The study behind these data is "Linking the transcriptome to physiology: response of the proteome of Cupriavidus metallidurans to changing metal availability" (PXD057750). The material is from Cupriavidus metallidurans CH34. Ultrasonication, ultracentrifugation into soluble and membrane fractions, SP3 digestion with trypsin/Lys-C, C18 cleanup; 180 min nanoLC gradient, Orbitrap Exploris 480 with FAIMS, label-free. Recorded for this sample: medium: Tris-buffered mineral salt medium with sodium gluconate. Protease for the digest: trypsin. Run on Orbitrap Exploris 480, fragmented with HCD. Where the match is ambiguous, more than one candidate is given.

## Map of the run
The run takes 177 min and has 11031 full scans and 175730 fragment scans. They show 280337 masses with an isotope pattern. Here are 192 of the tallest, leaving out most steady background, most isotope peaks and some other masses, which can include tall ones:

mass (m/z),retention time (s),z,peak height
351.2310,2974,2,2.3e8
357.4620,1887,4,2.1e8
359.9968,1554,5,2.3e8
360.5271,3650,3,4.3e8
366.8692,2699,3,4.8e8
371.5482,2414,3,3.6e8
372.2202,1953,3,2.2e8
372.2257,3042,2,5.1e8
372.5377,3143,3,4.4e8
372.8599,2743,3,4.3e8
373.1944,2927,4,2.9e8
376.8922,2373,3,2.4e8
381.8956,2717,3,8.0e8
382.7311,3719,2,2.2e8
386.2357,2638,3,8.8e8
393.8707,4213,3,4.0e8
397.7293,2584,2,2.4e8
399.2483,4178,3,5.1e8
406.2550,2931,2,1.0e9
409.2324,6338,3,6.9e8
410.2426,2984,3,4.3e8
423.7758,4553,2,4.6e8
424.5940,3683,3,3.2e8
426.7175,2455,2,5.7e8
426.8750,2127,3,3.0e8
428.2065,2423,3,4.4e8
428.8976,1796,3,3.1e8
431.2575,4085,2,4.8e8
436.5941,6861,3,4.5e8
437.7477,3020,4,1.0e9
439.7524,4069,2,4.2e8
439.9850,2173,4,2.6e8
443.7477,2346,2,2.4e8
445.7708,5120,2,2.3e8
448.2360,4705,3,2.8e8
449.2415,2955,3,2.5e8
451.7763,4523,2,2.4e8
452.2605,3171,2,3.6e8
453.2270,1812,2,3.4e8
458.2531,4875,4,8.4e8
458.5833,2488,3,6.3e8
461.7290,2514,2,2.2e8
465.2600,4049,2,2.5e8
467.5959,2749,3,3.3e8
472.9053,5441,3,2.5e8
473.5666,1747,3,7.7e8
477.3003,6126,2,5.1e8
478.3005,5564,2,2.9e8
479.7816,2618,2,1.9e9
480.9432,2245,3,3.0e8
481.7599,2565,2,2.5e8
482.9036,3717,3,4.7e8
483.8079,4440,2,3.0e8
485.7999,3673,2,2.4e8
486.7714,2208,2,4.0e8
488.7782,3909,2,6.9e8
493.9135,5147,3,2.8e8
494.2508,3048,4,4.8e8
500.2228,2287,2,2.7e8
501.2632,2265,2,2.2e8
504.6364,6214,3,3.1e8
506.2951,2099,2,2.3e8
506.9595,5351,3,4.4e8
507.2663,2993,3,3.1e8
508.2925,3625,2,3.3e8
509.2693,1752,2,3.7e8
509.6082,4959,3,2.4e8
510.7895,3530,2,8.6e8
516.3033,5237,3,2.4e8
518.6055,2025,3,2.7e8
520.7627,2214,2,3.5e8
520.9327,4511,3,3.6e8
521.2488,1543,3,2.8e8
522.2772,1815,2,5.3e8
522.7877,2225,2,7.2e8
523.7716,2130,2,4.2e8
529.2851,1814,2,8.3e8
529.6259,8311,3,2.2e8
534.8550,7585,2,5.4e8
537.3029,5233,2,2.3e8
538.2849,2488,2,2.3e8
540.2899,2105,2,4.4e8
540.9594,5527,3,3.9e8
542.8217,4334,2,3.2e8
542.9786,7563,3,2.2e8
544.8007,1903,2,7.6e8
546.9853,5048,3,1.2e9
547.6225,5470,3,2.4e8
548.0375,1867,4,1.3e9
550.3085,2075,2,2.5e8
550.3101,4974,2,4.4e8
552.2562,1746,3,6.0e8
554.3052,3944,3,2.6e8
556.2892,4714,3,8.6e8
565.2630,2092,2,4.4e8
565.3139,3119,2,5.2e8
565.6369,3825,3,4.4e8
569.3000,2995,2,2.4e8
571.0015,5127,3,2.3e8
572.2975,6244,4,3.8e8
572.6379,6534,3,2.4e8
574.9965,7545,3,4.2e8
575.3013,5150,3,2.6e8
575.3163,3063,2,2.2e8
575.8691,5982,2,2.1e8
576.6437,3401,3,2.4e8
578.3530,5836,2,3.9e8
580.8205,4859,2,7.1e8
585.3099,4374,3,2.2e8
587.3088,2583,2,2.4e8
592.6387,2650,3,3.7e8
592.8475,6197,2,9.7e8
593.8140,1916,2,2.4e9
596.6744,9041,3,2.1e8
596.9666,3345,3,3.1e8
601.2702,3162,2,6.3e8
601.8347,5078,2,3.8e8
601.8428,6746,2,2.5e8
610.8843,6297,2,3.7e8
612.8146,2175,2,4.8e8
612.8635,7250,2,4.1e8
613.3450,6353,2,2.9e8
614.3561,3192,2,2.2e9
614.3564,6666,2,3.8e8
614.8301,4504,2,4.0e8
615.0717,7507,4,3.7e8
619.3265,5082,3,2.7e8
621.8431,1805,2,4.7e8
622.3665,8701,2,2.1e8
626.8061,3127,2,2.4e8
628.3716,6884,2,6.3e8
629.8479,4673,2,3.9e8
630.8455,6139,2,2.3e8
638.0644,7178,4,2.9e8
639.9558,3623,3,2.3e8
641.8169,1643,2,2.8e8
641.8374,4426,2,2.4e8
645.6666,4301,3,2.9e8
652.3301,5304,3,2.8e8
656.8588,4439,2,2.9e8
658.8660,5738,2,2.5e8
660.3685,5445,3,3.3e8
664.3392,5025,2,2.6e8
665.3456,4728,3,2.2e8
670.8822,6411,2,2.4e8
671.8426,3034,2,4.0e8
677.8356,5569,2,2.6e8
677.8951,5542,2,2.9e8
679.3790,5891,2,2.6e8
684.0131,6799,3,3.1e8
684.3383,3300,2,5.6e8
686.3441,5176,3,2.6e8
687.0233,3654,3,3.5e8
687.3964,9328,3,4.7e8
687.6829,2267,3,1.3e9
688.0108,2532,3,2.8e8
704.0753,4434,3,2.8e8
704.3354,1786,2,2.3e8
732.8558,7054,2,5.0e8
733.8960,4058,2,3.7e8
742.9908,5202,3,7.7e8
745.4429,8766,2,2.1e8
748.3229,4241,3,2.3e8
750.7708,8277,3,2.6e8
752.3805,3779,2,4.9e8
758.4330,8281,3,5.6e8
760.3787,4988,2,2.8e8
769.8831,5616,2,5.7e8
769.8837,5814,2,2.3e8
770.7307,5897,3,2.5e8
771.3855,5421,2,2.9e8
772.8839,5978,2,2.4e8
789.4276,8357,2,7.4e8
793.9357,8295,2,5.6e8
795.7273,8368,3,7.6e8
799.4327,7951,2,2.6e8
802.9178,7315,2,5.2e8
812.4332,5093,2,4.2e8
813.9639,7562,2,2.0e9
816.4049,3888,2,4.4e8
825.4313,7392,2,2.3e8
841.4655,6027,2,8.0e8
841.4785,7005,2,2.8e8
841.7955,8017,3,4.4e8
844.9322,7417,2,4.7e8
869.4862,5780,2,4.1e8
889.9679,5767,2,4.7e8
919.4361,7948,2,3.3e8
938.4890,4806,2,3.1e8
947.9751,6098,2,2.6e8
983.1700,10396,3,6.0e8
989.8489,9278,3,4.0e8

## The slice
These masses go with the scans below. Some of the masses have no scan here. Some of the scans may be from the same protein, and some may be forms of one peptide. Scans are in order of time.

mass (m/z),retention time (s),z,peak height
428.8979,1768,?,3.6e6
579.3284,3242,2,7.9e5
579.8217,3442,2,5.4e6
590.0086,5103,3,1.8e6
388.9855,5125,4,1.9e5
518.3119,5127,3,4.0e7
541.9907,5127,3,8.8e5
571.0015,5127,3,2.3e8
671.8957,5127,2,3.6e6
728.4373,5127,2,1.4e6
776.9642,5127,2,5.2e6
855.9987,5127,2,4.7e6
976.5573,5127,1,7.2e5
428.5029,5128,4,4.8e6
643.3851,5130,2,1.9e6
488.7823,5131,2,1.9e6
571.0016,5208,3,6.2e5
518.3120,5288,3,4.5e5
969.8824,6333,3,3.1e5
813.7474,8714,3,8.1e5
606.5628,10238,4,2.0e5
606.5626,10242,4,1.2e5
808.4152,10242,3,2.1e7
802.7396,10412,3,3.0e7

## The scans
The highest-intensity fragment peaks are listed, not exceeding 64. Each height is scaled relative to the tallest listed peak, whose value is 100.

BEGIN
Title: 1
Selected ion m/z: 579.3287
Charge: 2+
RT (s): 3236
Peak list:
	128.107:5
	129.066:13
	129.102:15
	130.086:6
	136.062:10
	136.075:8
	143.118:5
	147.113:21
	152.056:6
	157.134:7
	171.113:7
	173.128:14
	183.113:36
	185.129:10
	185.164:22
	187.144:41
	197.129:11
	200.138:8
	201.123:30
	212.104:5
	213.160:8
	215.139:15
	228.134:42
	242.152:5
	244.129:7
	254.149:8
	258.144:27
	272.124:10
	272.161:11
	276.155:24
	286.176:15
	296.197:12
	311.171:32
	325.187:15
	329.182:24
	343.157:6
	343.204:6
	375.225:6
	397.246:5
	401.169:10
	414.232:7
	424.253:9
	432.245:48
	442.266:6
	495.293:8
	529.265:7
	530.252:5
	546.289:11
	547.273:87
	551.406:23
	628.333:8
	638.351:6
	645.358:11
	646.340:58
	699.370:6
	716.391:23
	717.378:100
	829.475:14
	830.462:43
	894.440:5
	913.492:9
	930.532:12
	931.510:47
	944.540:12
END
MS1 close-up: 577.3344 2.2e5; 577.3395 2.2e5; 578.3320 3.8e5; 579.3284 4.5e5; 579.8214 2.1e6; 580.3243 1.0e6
Interpreted peaks: b2 129.066, y1-H2O 129.102, y1-NH3 130.086, y1 147.113, a3 200.138, b3 228.134, internal AVT-H2O 254.149, y2-H2O 258.144, internal AVT 272.161, y2 276.155, internal TLA 286.176, b4-H2O 311.171, b4 329.182, y3 375.225, y4-H2O 414.232, b5-H2O 424.253, y4 432.245, b5 442.266, b6-H2O 495.293, y5-NH3 529.265, y5 546.289, y6-NH3 628.333, y6 645.358, y7-NH3 699.370, y7 716.391, y8 829.475, y9-NH3 913.492, y9 930.532
Sequence: GAVTLAVNGVEK - 0.99
Protein: Probable 2-keto-4-pentenoate hydratase / 2-oxohepta-3-ene-1,7-dioic acid hydratase (Catechol pathway) oxidoreductase protein (Rmet_0279, Q1LRR1)

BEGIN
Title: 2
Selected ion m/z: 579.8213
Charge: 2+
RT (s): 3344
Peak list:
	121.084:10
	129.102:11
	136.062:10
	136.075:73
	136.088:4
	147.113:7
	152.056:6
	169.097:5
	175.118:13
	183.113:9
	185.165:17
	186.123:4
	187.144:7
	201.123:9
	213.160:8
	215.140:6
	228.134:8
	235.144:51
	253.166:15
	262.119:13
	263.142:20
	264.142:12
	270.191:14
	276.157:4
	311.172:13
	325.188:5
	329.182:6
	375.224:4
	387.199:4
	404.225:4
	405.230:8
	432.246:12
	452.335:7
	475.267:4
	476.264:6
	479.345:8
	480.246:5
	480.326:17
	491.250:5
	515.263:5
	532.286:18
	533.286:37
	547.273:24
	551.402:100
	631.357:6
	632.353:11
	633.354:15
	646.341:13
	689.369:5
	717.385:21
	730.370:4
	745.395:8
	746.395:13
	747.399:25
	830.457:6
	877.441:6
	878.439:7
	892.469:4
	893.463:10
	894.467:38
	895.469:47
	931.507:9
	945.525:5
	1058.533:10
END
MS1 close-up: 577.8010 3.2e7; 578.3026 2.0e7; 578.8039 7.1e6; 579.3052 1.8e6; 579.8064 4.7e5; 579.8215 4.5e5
Compared with scan 1, the neutral mass is about 0.99 Da heavier. Recurring here: scan 1's b3, b4, y1, y2, y3 and y4. Shifted by that mass: that scan's y5 to 547.273, y6 to 646.341, y7 to 717.385, y8 to 830.457, y9 to 931.507.
Interpreted peaks: y1-H2O 129.102, y1 147.113, b3 228.134, y2 276.157, b4-H2O 311.172, b4 329.182, y3 375.224, y4 432.246, y5 547.273, y6 646.341, y7 717.385, y8 830.457, y9 931.507
Sequence: GAVTLAVN(deam)GVEK - 0.90
Protein: Probable 2-keto-4-pentenoate hydratase / 2-oxohepta-3-ene-1,7-dioic acid hydratase (Catechol pathway) oxidoreductase protein (Rmet_0279, Q1LRR1)

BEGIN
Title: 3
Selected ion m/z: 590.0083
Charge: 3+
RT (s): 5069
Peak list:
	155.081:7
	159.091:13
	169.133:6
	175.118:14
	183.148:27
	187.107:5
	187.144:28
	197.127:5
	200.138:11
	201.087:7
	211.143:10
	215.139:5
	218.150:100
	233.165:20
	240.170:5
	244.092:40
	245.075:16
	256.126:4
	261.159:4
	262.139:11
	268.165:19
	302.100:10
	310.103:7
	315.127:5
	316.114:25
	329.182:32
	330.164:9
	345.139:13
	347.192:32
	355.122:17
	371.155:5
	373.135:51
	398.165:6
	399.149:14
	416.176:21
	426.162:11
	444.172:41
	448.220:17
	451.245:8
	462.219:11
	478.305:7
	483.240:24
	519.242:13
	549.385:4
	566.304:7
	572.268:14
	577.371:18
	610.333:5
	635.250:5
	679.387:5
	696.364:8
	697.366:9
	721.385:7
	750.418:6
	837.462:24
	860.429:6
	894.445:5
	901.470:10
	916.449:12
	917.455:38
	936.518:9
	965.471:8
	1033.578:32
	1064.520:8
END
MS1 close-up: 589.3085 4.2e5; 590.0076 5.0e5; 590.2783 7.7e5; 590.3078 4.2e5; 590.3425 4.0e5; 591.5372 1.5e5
Interpreted peaks: y1-NH3 187.107, b3 256.126, y5 566.304, y6 679.387, y7 750.418, y8 837.462, y9 936.518, y10 1033.578
Sequence: SAPIGPIVPVSAIGHPAK(cam) - 0.25; alternatively SAPIGPIVPVSAIGH(cam)PAK - 0.10
Positional isomers that this scan does not fully resolve.
Protein: Probable 2-keto-4-pentenoate hydratase / 2-oxohepta-3-ene-1,7-dioic acid hydratase (Catechol pathway) oxidoreductase protein (Rmet_0279, Q1LRR1), if the peptide is right

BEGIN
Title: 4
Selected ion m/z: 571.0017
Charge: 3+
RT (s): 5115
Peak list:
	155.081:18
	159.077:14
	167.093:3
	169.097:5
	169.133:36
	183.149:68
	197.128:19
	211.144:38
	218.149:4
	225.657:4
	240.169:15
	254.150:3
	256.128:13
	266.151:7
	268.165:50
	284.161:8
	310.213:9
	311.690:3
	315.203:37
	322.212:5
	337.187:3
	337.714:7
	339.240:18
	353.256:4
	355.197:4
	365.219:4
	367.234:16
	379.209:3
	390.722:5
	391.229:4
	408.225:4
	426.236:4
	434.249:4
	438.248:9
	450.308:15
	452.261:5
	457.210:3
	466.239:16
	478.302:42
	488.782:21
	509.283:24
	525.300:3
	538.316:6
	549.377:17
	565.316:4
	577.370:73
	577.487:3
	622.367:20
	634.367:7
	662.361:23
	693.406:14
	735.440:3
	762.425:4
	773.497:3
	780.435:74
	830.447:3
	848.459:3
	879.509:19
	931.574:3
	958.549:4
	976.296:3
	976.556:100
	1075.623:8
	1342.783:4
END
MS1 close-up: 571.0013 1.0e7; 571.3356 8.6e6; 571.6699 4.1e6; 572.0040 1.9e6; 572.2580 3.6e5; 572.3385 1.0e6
Interpreted peaks: internal GP 155.081, b2 159.077, internal AP 169.097, internal VP-CO 169.133, internal PI-CO 183.149, internal VP 197.128, internal PI 211.144, y2 218.149, b3 256.128, internal PVS-H2O 266.151, internal PIG 268.165, internal PVS 284.161, internal PIV 310.213, y6 2+ 311.690, y3 315.203, internal PVSA 355.197, internal PIGP 365.219, internal GPIV 367.234, internal AIGH 379.209, y8 2+ 390.722, b5-H2O 408.225, b5 426.236, y4-H2O 434.249, y4 452.261, internal PIGPI 478.302, y10 2+ 488.782, y5 509.283, internal PVSAIG 525.300, y11 2+ 538.316, internal PIGPIV 577.370, y6 622.367, y7 693.406, b8 735.440, y8-H2O 762.425, y8 780.435, y9 879.509, y10-H2O 958.549, y10 976.556, y11 1075.623, y14 1342.783
Sequence: SAPIGPIVPVSAIGHPAK - 0.99
Protein: Probable 2-keto-4-pentenoate hydratase / 2-oxohepta-3-ene-1,7-dioic acid hydratase (Catechol pathway) oxidoreductase protein (Rmet_0279, Q1LRR1)

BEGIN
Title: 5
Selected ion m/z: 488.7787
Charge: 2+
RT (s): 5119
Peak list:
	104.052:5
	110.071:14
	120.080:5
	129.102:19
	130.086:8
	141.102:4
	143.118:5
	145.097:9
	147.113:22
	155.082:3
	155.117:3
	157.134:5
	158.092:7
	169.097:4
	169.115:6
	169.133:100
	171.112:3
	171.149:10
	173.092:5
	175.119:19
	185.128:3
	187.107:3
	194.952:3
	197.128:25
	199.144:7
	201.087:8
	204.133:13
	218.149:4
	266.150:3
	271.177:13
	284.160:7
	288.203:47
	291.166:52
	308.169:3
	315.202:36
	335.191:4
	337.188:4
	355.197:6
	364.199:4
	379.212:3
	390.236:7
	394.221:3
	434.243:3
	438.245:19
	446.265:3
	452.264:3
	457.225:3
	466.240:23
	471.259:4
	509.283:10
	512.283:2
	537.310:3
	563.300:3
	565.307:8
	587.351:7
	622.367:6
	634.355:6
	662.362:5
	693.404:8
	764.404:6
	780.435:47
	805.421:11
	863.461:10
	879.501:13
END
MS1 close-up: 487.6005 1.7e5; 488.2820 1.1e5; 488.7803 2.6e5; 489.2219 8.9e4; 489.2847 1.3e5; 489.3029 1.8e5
Against scan 4, the neutral mass is about 734.44 Da lighter. The peaks in common include that scan's y2, y3, y4, y5, y6, y7, y8 and y9.
Interpreted peaks: imm. H 110.071, y1-H2O 129.102, y1-NH3 130.086, internal PA-CO 141.102, internal IG-CO 143.118, y1 147.113, internal AI-CO 157.134, internal PA 169.097, a2 169.133, internal IG 171.112, internal AI 185.128, internal VS 187.107, b2 197.128, y2 218.149, b3-H2O 266.150, b3 284.160, internal IGH 308.169, y3 315.202, b4-H2O 337.188, b4 355.197, y4 452.264, y5 509.283, y6 622.367, b7 662.362, y7 693.404, y8 780.435, y9 879.501
Sequence: PVSAIGHPAK - 0.90
Protein: Probable 2-keto-4-pentenoate hydratase / 2-oxohepta-3-ene-1,7-dioic acid hydratase (Catechol pathway) oxidoreductase protein (Rmet_0279, Q1LRR1)

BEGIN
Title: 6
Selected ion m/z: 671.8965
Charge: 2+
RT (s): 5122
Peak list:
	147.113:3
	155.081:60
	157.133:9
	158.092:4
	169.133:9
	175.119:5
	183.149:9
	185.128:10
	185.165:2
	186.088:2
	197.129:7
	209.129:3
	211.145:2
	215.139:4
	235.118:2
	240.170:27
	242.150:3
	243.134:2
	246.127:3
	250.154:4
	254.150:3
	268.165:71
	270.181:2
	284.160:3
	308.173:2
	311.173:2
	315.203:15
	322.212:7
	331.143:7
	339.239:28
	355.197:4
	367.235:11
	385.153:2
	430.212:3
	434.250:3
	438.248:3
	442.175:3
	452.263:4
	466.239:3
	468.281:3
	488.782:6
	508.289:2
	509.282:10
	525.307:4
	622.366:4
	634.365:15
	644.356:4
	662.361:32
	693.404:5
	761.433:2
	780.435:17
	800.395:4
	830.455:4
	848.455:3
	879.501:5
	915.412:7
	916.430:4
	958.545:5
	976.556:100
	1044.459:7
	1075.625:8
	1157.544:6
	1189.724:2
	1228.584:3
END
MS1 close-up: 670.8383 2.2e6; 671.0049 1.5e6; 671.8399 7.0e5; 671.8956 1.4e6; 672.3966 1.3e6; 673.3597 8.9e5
Relative to scan 5, the neutral mass is about 366.24 Da heavier. Shared peaks include scan 5's y1, y3, y4, y5, y6, y7, y8 and y9.
Interpreted peaks: y1 147.113, b2 155.081, internal AI-CO 157.133, internal VP-CO 169.133, internal PI-CO 183.149, internal AI 185.128, internal VP 197.129, internal PI 211.145, internal HP 235.118, a3 240.170, internal AIG 242.150, b3-H2O 250.154, b3 268.165, internal PVS 284.160, internal IGH 308.173, y3 315.203, a4 339.239, internal PVSA 355.197, b4 367.235, y4-H2O 434.250, y4 452.263, internal PVSAI 468.281, y10 2+ 488.782, y5 509.282, y6 622.366, y7 693.404, y8 780.435, y9 879.501, y10-H2O 958.545, y10 976.556, y11 1075.625
Sequence: GPIVPVSAIGHPAK - 0.99
Protein: Probable 2-keto-4-pentenoate hydratase / 2-oxohepta-3-ene-1,7-dioic acid hydratase (Catechol pathway) oxidoreductase protein (Rmet_0279, Q1LRR1)

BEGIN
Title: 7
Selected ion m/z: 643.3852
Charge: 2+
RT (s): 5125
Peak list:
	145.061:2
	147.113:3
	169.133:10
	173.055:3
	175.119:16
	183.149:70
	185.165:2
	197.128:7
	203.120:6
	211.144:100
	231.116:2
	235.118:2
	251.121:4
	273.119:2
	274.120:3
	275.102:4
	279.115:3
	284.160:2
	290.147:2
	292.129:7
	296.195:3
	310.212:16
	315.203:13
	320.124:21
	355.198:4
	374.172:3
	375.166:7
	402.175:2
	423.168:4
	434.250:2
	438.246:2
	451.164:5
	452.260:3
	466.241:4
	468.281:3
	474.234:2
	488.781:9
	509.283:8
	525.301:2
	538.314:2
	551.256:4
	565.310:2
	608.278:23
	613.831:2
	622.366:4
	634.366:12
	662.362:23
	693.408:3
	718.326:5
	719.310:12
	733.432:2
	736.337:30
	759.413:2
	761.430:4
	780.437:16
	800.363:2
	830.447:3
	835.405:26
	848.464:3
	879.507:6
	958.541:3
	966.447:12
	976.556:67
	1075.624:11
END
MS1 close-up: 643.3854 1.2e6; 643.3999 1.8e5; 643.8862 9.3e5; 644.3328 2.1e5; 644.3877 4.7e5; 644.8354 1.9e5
Against scan 6, this peptide measures about 57.02 Da lighter. Recurring here: that scan's y5, y6, y7, y8, y9, y10, y10 2+ and y11. Moved by the same mass: that scan's b3 to 211.144 (b2 here), b4 to 310.212 (b3 here).
Interpreted peaks: y1 147.113, internal VP-CO 169.133, a2 183.149, internal VP 197.128, b2 211.144, internal HP 235.118, internal PVS 284.160, internal VPV 296.195, b3 310.212, y3 315.203, internal PVSA 355.198, y4-H2O 434.250, y4 452.260, internal PVSAI 468.281, y10 2+ 488.781, y5 509.283, internal PVSAIG 525.301, y11 2+ 538.314, y6 622.366, y7 693.408, y8 780.437, y9 879.507, y10-H2O 958.541, y10 976.556, y11 1075.624
Sequence: PIVPVSAIGHPAK - 0.99
Protein: Probable 2-keto-4-pentenoate hydratase / 2-oxohepta-3-ene-1,7-dioic acid hydratase (Catechol pathway) oxidoreductase protein (Rmet_0279, Q1LRR1)

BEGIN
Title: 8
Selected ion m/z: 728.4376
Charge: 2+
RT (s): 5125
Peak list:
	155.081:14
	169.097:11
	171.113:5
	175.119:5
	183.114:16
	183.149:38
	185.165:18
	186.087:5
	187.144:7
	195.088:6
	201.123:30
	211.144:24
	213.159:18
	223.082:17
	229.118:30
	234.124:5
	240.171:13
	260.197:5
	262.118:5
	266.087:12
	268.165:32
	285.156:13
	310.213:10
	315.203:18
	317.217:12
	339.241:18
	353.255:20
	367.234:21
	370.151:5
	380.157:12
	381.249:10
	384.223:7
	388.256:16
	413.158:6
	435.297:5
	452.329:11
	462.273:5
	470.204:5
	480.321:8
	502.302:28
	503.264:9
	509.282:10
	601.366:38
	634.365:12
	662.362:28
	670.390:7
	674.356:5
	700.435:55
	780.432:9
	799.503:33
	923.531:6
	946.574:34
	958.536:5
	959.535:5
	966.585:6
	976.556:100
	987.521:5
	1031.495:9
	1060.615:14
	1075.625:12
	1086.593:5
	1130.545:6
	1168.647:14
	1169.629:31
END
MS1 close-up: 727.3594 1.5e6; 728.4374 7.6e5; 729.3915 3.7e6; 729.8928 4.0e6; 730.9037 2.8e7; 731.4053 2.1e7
Relative to scan 6, the neutral mass is about 113.08 Da heavier. The two peak together, so the shorter may have broken off the longer in the ion source. The peaks in common include scan 6's y3, y5, y8, y10 and y11. Moved by the same mass: scan 6's b2 to 268.165 (b3 here), b3 to 381.249 (b4 here), b4 to 480.321 (b5 here).
Interpreted peaks: b2 171.113, y2-NH3 201.123, a3 240.171, b3 268.165, internal PIV 310.213, y3 315.203, a4 353.255, internal GPIV 367.234, b4 381.249, b5 480.321, y5 509.282, y8 780.432, y10-NH3 959.535, y10 976.556, y11 1075.625
Sequence: IGPIVPVSAIGHPAK - 0.99
Protein: Probable 2-keto-4-pentenoate hydratase / 2-oxohepta-3-ene-1,7-dioic acid hydratase (Catechol pathway) oxidoreductase protein (Rmet_0279, Q1LRR1)

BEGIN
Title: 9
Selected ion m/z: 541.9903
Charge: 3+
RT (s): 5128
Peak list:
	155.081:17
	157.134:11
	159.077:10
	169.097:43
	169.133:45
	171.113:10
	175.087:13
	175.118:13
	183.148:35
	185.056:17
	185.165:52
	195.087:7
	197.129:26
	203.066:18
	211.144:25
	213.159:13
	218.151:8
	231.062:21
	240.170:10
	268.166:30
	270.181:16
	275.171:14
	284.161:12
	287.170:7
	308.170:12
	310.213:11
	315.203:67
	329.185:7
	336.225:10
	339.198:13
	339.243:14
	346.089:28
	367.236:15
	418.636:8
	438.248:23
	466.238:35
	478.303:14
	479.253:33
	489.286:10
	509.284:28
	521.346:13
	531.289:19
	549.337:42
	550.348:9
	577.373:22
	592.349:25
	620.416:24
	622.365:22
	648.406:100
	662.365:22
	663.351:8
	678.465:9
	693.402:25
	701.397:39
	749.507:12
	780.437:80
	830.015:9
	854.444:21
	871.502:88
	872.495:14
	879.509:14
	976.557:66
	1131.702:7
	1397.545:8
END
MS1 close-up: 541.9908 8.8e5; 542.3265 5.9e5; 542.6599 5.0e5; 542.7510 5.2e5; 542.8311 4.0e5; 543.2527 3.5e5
Compared with scan 4, this peptide measures about 87.03 Da lighter. The two peak together, so the shorter may have broken off the longer in the ion source. Recurring here: that scan's y2, y3, y5, y6, y7, y8, y9 and y10. Shifted by that mass: scan 4's b3 to 169.097 (b2 here), b5 to 339.198 (b4 here), b8 to 648.406 (b7 here).
Interpreted peaks: b2 169.097, y2 218.151, internal PIG 268.166, internal PVS 284.161, internal IGH 308.170, internal PIV 310.213, y3 315.203, b4 339.198, internal GPIV 367.236, internal PIGPI 478.303, y5 509.284, a6 521.346, b6 549.337, internal PIGPIV 577.373, a7 620.416, y6 622.365, b7 648.406, y7 693.402, y8 780.437, y9 879.509, y10 976.557
Sequence: APIGPIVPVSAIGHPAK - 0.99
Protein: Probable 2-keto-4-pentenoate hydratase / 2-oxohepta-3-ene-1,7-dioic acid hydratase (Catechol pathway) oxidoreductase protein (Rmet_0279, Q1LRR1)

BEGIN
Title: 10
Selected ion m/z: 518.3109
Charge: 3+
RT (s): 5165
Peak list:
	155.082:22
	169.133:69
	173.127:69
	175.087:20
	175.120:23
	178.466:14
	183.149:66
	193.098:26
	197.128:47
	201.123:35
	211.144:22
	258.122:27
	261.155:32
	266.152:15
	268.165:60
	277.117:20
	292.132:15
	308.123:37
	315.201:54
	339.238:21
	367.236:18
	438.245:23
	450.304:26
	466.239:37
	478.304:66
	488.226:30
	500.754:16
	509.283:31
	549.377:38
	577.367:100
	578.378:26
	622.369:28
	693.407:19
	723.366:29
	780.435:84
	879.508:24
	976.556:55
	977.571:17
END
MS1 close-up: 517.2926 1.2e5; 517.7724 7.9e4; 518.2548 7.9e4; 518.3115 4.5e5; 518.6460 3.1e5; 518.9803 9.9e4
Compared with scan 9, the neutral mass is about 71.04 Da lighter. The two peak together, so the shorter may have broken off the longer in the ion source. Shared peaks include that scan's y3, y5, y6, y7, y8, y9 and y10. Shifted by that mass: that scan's b4 to 268.165 (b3 here), b6 to 478.304 (b5 here), b7 to 577.367 (b6 here).
Interpreted peaks: internal GP 155.082, internal VP-CO 169.133, a2 183.149, internal VP 197.128, y2-NH3 201.123, b2 211.144, b3 268.165, y3 315.201, internal GPIV 367.236, a5 450.304, b5 478.304, y5 509.283, a6 549.377, b6 577.367, y6 622.369, y7 693.407, y8 780.435, y9 879.508, y10 976.556
Sequence: PIGPIVPVSAIGHPAK - 0.99
Protein: Probable 2-keto-4-pentenoate hydratase / 2-oxohepta-3-ene-1,7-dioic acid hydratase (Catechol pathway) oxidoreductase protein (Rmet_0279, Q1LRR1)

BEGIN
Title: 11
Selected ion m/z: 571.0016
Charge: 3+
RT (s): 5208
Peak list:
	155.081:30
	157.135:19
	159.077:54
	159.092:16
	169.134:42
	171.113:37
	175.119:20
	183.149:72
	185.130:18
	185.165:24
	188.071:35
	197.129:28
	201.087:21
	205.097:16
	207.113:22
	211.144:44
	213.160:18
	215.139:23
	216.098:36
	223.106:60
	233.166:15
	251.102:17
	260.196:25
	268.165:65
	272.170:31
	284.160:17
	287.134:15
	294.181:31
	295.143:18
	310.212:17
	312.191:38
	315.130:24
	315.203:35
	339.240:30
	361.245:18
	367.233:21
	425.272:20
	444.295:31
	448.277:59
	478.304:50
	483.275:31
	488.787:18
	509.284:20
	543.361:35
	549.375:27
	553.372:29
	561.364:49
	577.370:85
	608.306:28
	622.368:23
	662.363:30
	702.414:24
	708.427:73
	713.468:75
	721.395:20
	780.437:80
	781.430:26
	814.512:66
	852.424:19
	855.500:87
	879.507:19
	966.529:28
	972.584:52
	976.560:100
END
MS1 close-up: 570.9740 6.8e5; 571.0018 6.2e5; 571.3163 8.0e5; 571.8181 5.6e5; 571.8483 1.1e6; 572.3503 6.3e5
The same precursor as scan 4, but 2 min later. Recurring here: scan 4's b2, y3, y5, y6, y8, y9, y10 and y10 2+.
Interpreted peaks: b2 159.077, y3 315.203, y10 2+ 488.787, y5 509.284, y6 622.368, y8 780.437, y9 879.507, y10 976.560
Sequence: SAPIGPIVPVSAIGHPAK - 0.90
Protein: Probable 2-keto-4-pentenoate hydratase / 2-oxohepta-3-ene-1,7-dioic acid hydratase (Catechol pathway) oxidoreductase protein (Rmet_0279, Q1LRR1)
Probable co-eluting peptide: GLGTTGLVGVIR, 2+, precursor 571.85. Ions: b2 171.113, y1 175.119, y4 444.295, y5 543.361, y7 713.468, y8 814.512, b10 855.500, y10 972.584

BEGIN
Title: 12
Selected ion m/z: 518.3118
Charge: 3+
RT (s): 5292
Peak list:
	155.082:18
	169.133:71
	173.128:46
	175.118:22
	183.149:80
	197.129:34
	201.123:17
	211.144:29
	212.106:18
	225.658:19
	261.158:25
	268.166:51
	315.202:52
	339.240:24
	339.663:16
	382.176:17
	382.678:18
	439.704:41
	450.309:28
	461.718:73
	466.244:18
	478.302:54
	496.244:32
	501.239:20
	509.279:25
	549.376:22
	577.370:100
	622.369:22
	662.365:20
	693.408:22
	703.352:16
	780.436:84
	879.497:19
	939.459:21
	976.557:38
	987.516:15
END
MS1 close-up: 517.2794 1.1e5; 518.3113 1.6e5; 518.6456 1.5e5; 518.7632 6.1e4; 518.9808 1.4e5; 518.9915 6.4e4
The same precursor as scan 10, but 2 min later. Shared peaks include scan 10's b6, y3, y5, y6, y7, y8, y9 and y10.
Interpreted peaks: internal GP 155.082, internal VP-CO 169.133, a2 183.149, internal VP 197.129, y2-NH3 201.123, b2 211.144, b3 268.166, y3 315.202, a5 450.309, b5 478.302, y5 509.279, a6 549.376, b6 577.370, y6 622.369, y7 693.408, y8 780.436, y9 879.497, y10 976.557
Sequence: PIGPIVPVSAIGHPAK - 0.99
Protein: Probable 2-keto-4-pentenoate hydratase / 2-oxohepta-3-ene-1,7-dioic acid hydratase (Catechol pathway) oxidoreductase protein (Rmet_0279, Q1LRR1)

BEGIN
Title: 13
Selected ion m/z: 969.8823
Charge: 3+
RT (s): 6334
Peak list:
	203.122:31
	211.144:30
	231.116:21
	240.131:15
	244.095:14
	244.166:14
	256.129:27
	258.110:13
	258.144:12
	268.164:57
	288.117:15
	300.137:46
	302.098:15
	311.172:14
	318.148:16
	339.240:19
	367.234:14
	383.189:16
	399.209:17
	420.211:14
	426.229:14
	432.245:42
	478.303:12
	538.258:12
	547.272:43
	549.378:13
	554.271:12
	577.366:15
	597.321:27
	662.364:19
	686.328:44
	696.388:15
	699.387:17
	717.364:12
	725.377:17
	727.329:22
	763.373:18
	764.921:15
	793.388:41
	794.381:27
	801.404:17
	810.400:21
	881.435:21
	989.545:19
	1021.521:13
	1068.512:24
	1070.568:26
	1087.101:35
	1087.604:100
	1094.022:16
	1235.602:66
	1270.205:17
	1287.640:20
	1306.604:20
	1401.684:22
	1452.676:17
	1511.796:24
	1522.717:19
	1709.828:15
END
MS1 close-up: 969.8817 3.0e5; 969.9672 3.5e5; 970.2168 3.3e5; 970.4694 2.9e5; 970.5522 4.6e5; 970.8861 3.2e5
Interpreted peaks: none
Sequence: none found

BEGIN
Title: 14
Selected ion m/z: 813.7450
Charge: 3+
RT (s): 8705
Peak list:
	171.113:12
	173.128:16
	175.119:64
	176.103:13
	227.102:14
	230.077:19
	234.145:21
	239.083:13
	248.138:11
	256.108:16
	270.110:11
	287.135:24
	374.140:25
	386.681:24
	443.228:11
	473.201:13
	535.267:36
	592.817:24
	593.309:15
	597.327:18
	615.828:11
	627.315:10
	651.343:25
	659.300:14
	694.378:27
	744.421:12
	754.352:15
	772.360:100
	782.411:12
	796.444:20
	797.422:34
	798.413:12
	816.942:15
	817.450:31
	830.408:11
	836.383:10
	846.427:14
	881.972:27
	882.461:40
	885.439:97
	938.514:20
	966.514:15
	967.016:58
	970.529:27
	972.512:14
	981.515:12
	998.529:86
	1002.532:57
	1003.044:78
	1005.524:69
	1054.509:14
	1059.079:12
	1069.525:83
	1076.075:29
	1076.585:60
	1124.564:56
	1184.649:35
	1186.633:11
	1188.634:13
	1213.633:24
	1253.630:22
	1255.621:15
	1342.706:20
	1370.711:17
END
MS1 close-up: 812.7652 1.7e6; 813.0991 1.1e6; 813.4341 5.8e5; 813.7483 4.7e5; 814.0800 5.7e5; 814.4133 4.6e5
Interpreted peaks: y2 234.145, internal PEM(ox) 374.140, b7 2+ 386.681, b8 2+ 443.228, y9 2+ 535.267, y5 597.327, b11-H2O 2+ 627.315, b7-H2O 754.352, b7 772.360, b8 885.439, a9 970.529, b9 998.529, y9-CH4SO 1005.524, y9 1069.525, b11-H2O 1253.630, y11 1255.621, a12 1342.706, b12 1370.711
Sequence: QRGDLSDLIWSVPEM(ox)VSYLSK - 0.90
Protein: Probable 2-keto-4-pentenoate hydratase / 2-oxohepta-3-ene-1,7-dioic acid hydratase (Catechol pathway) oxidoreductase protein (Rmet_0279, Q1LRR1)

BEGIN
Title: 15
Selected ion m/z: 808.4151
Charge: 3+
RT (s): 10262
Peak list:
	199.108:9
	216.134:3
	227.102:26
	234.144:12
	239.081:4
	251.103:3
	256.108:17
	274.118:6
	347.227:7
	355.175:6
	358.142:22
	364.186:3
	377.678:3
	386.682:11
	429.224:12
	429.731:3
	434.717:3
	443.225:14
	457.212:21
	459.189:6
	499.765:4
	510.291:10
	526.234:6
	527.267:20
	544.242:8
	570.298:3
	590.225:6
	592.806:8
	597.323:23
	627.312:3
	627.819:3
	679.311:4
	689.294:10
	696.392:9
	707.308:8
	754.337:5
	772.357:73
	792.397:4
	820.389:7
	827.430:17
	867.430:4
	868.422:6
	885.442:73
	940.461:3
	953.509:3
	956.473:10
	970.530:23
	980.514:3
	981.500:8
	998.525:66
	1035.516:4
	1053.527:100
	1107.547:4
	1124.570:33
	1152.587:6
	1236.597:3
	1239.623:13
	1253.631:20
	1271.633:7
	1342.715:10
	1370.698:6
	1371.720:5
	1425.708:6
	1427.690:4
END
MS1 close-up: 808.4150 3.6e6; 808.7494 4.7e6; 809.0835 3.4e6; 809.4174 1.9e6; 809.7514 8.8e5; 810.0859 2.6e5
Relative to scan 14, the neutral mass is about 15.99 Da lighter. The peaks in common include that scan's b7, b7 2+, b8, b8 2+, b9, b12, y2 and y5. Shifted by that mass, divided by the ion's charge: that scan's y9 to 1053.527, y9 2+ to 527.267, y11 to 1239.623.
Interpreted peaks: internal PE-CO 199.108, y2-H2O 216.134, internal PE 227.102, y2 234.144, internal SY 251.103, internal WS-H2O 256.108, internal WS 274.118, y3 347.227, internal PEM 358.142, internal SYL 364.186, b7-H2O 2+ 377.678, b7 2+ 386.682, b8 2+ 443.225, b4 457.212, b9 2+ 499.765, y4 510.291, y9 2+ 527.267, internal PEMVS 544.242, b5 570.298, b10 2+ 592.806, y5 597.323, b11-H2O 2+ 627.312, b11-H2O 2+ isotope 627.819, y6 696.392, internal PEMVSY 707.308, b7 772.357, y7 827.430, b8-H2O 867.430, b8-NH3 868.422, b8 885.442, y8 956.473, a9 970.530, b9-H2O 980.514, b9-NH3 981.500, b9 998.525, y9-H2O 1035.516, y9 1053.527, y10 1152.587, y11 1239.623, b11-H2O 1253.631, b11 1271.633, a12 1342.715, b12 1370.698, y12 1425.708
Sequence: QRGDLSDLIWSVPEMVSYLSK - 0.99
Protein: Probable 2-keto-4-pentenoate hydratase / 2-oxohepta-3-ene-1,7-dioic acid hydratase (Catechol pathway) oxidoreductase protein (Rmet_0279, Q1LRR1)

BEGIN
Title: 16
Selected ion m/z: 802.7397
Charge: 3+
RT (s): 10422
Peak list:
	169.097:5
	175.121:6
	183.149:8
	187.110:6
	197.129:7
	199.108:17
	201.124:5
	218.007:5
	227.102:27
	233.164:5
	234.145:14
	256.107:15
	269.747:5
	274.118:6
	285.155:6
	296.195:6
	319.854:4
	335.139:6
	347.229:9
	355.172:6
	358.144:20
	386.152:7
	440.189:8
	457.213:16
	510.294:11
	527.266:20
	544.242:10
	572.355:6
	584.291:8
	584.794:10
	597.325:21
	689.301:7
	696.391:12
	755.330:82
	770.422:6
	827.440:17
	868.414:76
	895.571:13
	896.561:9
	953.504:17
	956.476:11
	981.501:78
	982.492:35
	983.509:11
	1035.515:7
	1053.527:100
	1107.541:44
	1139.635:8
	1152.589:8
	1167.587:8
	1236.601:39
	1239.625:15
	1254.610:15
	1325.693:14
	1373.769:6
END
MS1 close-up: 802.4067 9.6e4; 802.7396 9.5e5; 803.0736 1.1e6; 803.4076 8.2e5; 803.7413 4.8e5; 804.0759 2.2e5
Relative to scan 15, the neutral mass is about 17.03 Da lighter. The peaks in common include that scan's y5, y6, y7, y8, y9, y9 2+, y10 and y11. Moved by the same mass, divided by the ion's charge: scan 15's b4 to 440.189, b7 to 755.330, b8 to 868.414, b9 to 981.501, b10 2+ to 584.291.
Interpreted peaks: internal VP 197.129, internal PE-CO 199.108, internal LS 201.124, internal PE 227.102, y2 234.145, internal WS-H2O 256.107, internal WS 274.118, y3 347.229, internal PEM 358.144, b4 440.189, internal VPEM 457.213, y4 510.294, y9 2+ 527.266, internal PEMVS 544.242, b10 2+ 584.291, b10 2+ isotope 584.794, y5 597.325, y6 696.391, b7 755.330, y7 827.440, b8 868.414, a9 953.504, y8 956.476, b9 981.501, y9-H2O 1035.515, y9 1053.527, y10 1152.589, b10 1167.587, b11-H2O 1236.601, y11 1239.625, b11 1254.610
Sequence: (pyro)-QRGDLSDLIWSVPEMVSYLSK - 0.99
Protein: Probable 2-keto-4-pentenoate hydratase / 2-oxohepta-3-ene-1,7-dioic acid hydratase (Catechol pathway) oxidoreductase protein (Rmet_0279, Q1LRR1)

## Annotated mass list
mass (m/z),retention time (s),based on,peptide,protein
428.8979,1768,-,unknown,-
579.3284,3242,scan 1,GAVTLAVNGVEK,"Probable 2-keto-4-pentenoate hydratase / 2-oxohepta-3-ene-1,7-dioic acid hydratase (Catechol pathway) oxidoreductase protein (Q1LRR1)"
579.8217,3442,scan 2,GAVTLAVN(deam)GVEK,"Probable 2-keto-4-pentenoate hydratase / 2-oxohepta-3-ene-1,7-dioic acid hydratase (Catechol pathway) oxidoreductase protein (Q1LRR1)"
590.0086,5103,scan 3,SAPIGPIVPVSAIGHPAK(cam) (only a guess),"Probable 2-keto-4-pentenoate hydratase / 2-oxohepta-3-ene-1,7-dioic acid hydratase (Catechol pathway) oxidoreductase protein (Q1LRR1), if the peptide is right"
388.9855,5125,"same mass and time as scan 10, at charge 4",PIGPIVPVSAIGHPAK,"Probable 2-keto-4-pentenoate hydratase / 2-oxohepta-3-ene-1,7-dioic acid hydratase (Catechol pathway) oxidoreductase protein (Q1LRR1)"
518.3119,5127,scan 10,PIGPIVPVSAIGHPAK,"Probable 2-keto-4-pentenoate hydratase / 2-oxohepta-3-ene-1,7-dioic acid hydratase (Catechol pathway) oxidoreductase protein (Q1LRR1)"
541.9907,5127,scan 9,APIGPIVPVSAIGHPAK,"Probable 2-keto-4-pentenoate hydratase / 2-oxohepta-3-ene-1,7-dioic acid hydratase (Catechol pathway) oxidoreductase protein (Q1LRR1)"
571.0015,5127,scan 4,SAPIGPIVPVSAIGHPAK,"Probable 2-keto-4-pentenoate hydratase / 2-oxohepta-3-ene-1,7-dioic acid hydratase (Catechol pathway) oxidoreductase protein (Q1LRR1)"
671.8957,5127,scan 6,GPIVPVSAIGHPAK,"Probable 2-keto-4-pentenoate hydratase / 2-oxohepta-3-ene-1,7-dioic acid hydratase (Catechol pathway) oxidoreductase protein (Q1LRR1)"
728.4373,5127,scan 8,IGPIVPVSAIGHPAK,"Probable 2-keto-4-pentenoate hydratase / 2-oxohepta-3-ene-1,7-dioic acid hydratase (Catechol pathway) oxidoreductase protein (Q1LRR1)"
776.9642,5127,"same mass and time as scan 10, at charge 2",PIGPIVPVSAIGHPAK,"Probable 2-keto-4-pentenoate hydratase / 2-oxohepta-3-ene-1,7-dioic acid hydratase (Catechol pathway) oxidoreductase protein (Q1LRR1)"
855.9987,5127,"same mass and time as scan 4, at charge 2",SAPIGPIVPVSAIGHPAK,"Probable 2-keto-4-pentenoate hydratase / 2-oxohepta-3-ene-1,7-dioic acid hydratase (Catechol pathway) oxidoreductase protein (Q1LRR1)"
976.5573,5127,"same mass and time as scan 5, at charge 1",PVSAIGHPAK,"Probable 2-keto-4-pentenoate hydratase / 2-oxohepta-3-ene-1,7-dioic acid hydratase (Catechol pathway) oxidoreductase protein (Q1LRR1)"
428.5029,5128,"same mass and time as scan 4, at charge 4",SAPIGPIVPVSAIGHPAK,"Probable 2-keto-4-pentenoate hydratase / 2-oxohepta-3-ene-1,7-dioic acid hydratase (Catechol pathway) oxidoreductase protein (Q1LRR1)"
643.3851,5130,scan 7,PIVPVSAIGHPAK,"Probable 2-keto-4-pentenoate hydratase / 2-oxohepta-3-ene-1,7-dioic acid hydratase (Catechol pathway) oxidoreductase protein (Q1LRR1)"
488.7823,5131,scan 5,PVSAIGHPAK,"Probable 2-keto-4-pentenoate hydratase / 2-oxohepta-3-ene-1,7-dioic acid hydratase (Catechol pathway) oxidoreductase protein (Q1LRR1)"
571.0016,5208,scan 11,SAPIGPIVPVSAIGHPAK,"Probable 2-keto-4-pentenoate hydratase / 2-oxohepta-3-ene-1,7-dioic acid hydratase (Catechol pathway) oxidoreductase protein (Q1LRR1)"
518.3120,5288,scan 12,PIGPIVPVSAIGHPAK,"Probable 2-keto-4-pentenoate hydratase / 2-oxohepta-3-ene-1,7-dioic acid hydratase (Catechol pathway) oxidoreductase protein (Q1LRR1)"
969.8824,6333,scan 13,unknown,-
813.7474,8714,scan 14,QRGDLSDLIWSVPEM(ox)VSYLSK,"Probable 2-keto-4-pentenoate hydratase / 2-oxohepta-3-ene-1,7-dioic acid hydratase (Catechol pathway) oxidoreductase protein (Q1LRR1)"
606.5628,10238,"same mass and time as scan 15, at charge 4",QRGDLSDLIWSVPEMVSYLSK,"Probable 2-keto-4-pentenoate hydratase / 2-oxohepta-3-ene-1,7-dioic acid hydratase (Catechol pathway) oxidoreductase protein (Q1LRR1)"
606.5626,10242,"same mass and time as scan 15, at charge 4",QRGDLSDLIWSVPEMVSYLSK,"Probable 2-keto-4-pentenoate hydratase / 2-oxohepta-3-ene-1,7-dioic acid hydratase (Catechol pathway) oxidoreductase protein (Q1LRR1)"
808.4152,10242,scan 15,QRGDLSDLIWSVPEMVSYLSK,"Probable 2-keto-4-pentenoate hydratase / 2-oxohepta-3-ene-1,7-dioic acid hydratase (Catechol pathway) oxidoreductase protein (Q1LRR1)"
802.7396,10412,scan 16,(pyro)-QRGDLSDLIWSVPEMVSYLSK,"Probable 2-keto-4-pentenoate hydratase / 2-oxohepta-3-ene-1,7-dioic acid hydratase (Catechol pathway) oxidoreductase protein (Q1LRR1)"

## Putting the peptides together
- Scans 1, 2, 4, 5, 6, 7, 8, 9, 10, 11, 12, 14, 15 and 16: 9 peptides of Probable 2-keto-4-pentenoate hydratase / 2-oxohepta-3-ene-1,7-dioic acid hydratase (Catechol pathway) oxidoreductase protein (Rmet_0279, Q1LRR1). These scans cover residues 174-224 of its 266 residues. Scan 3 may belong here too.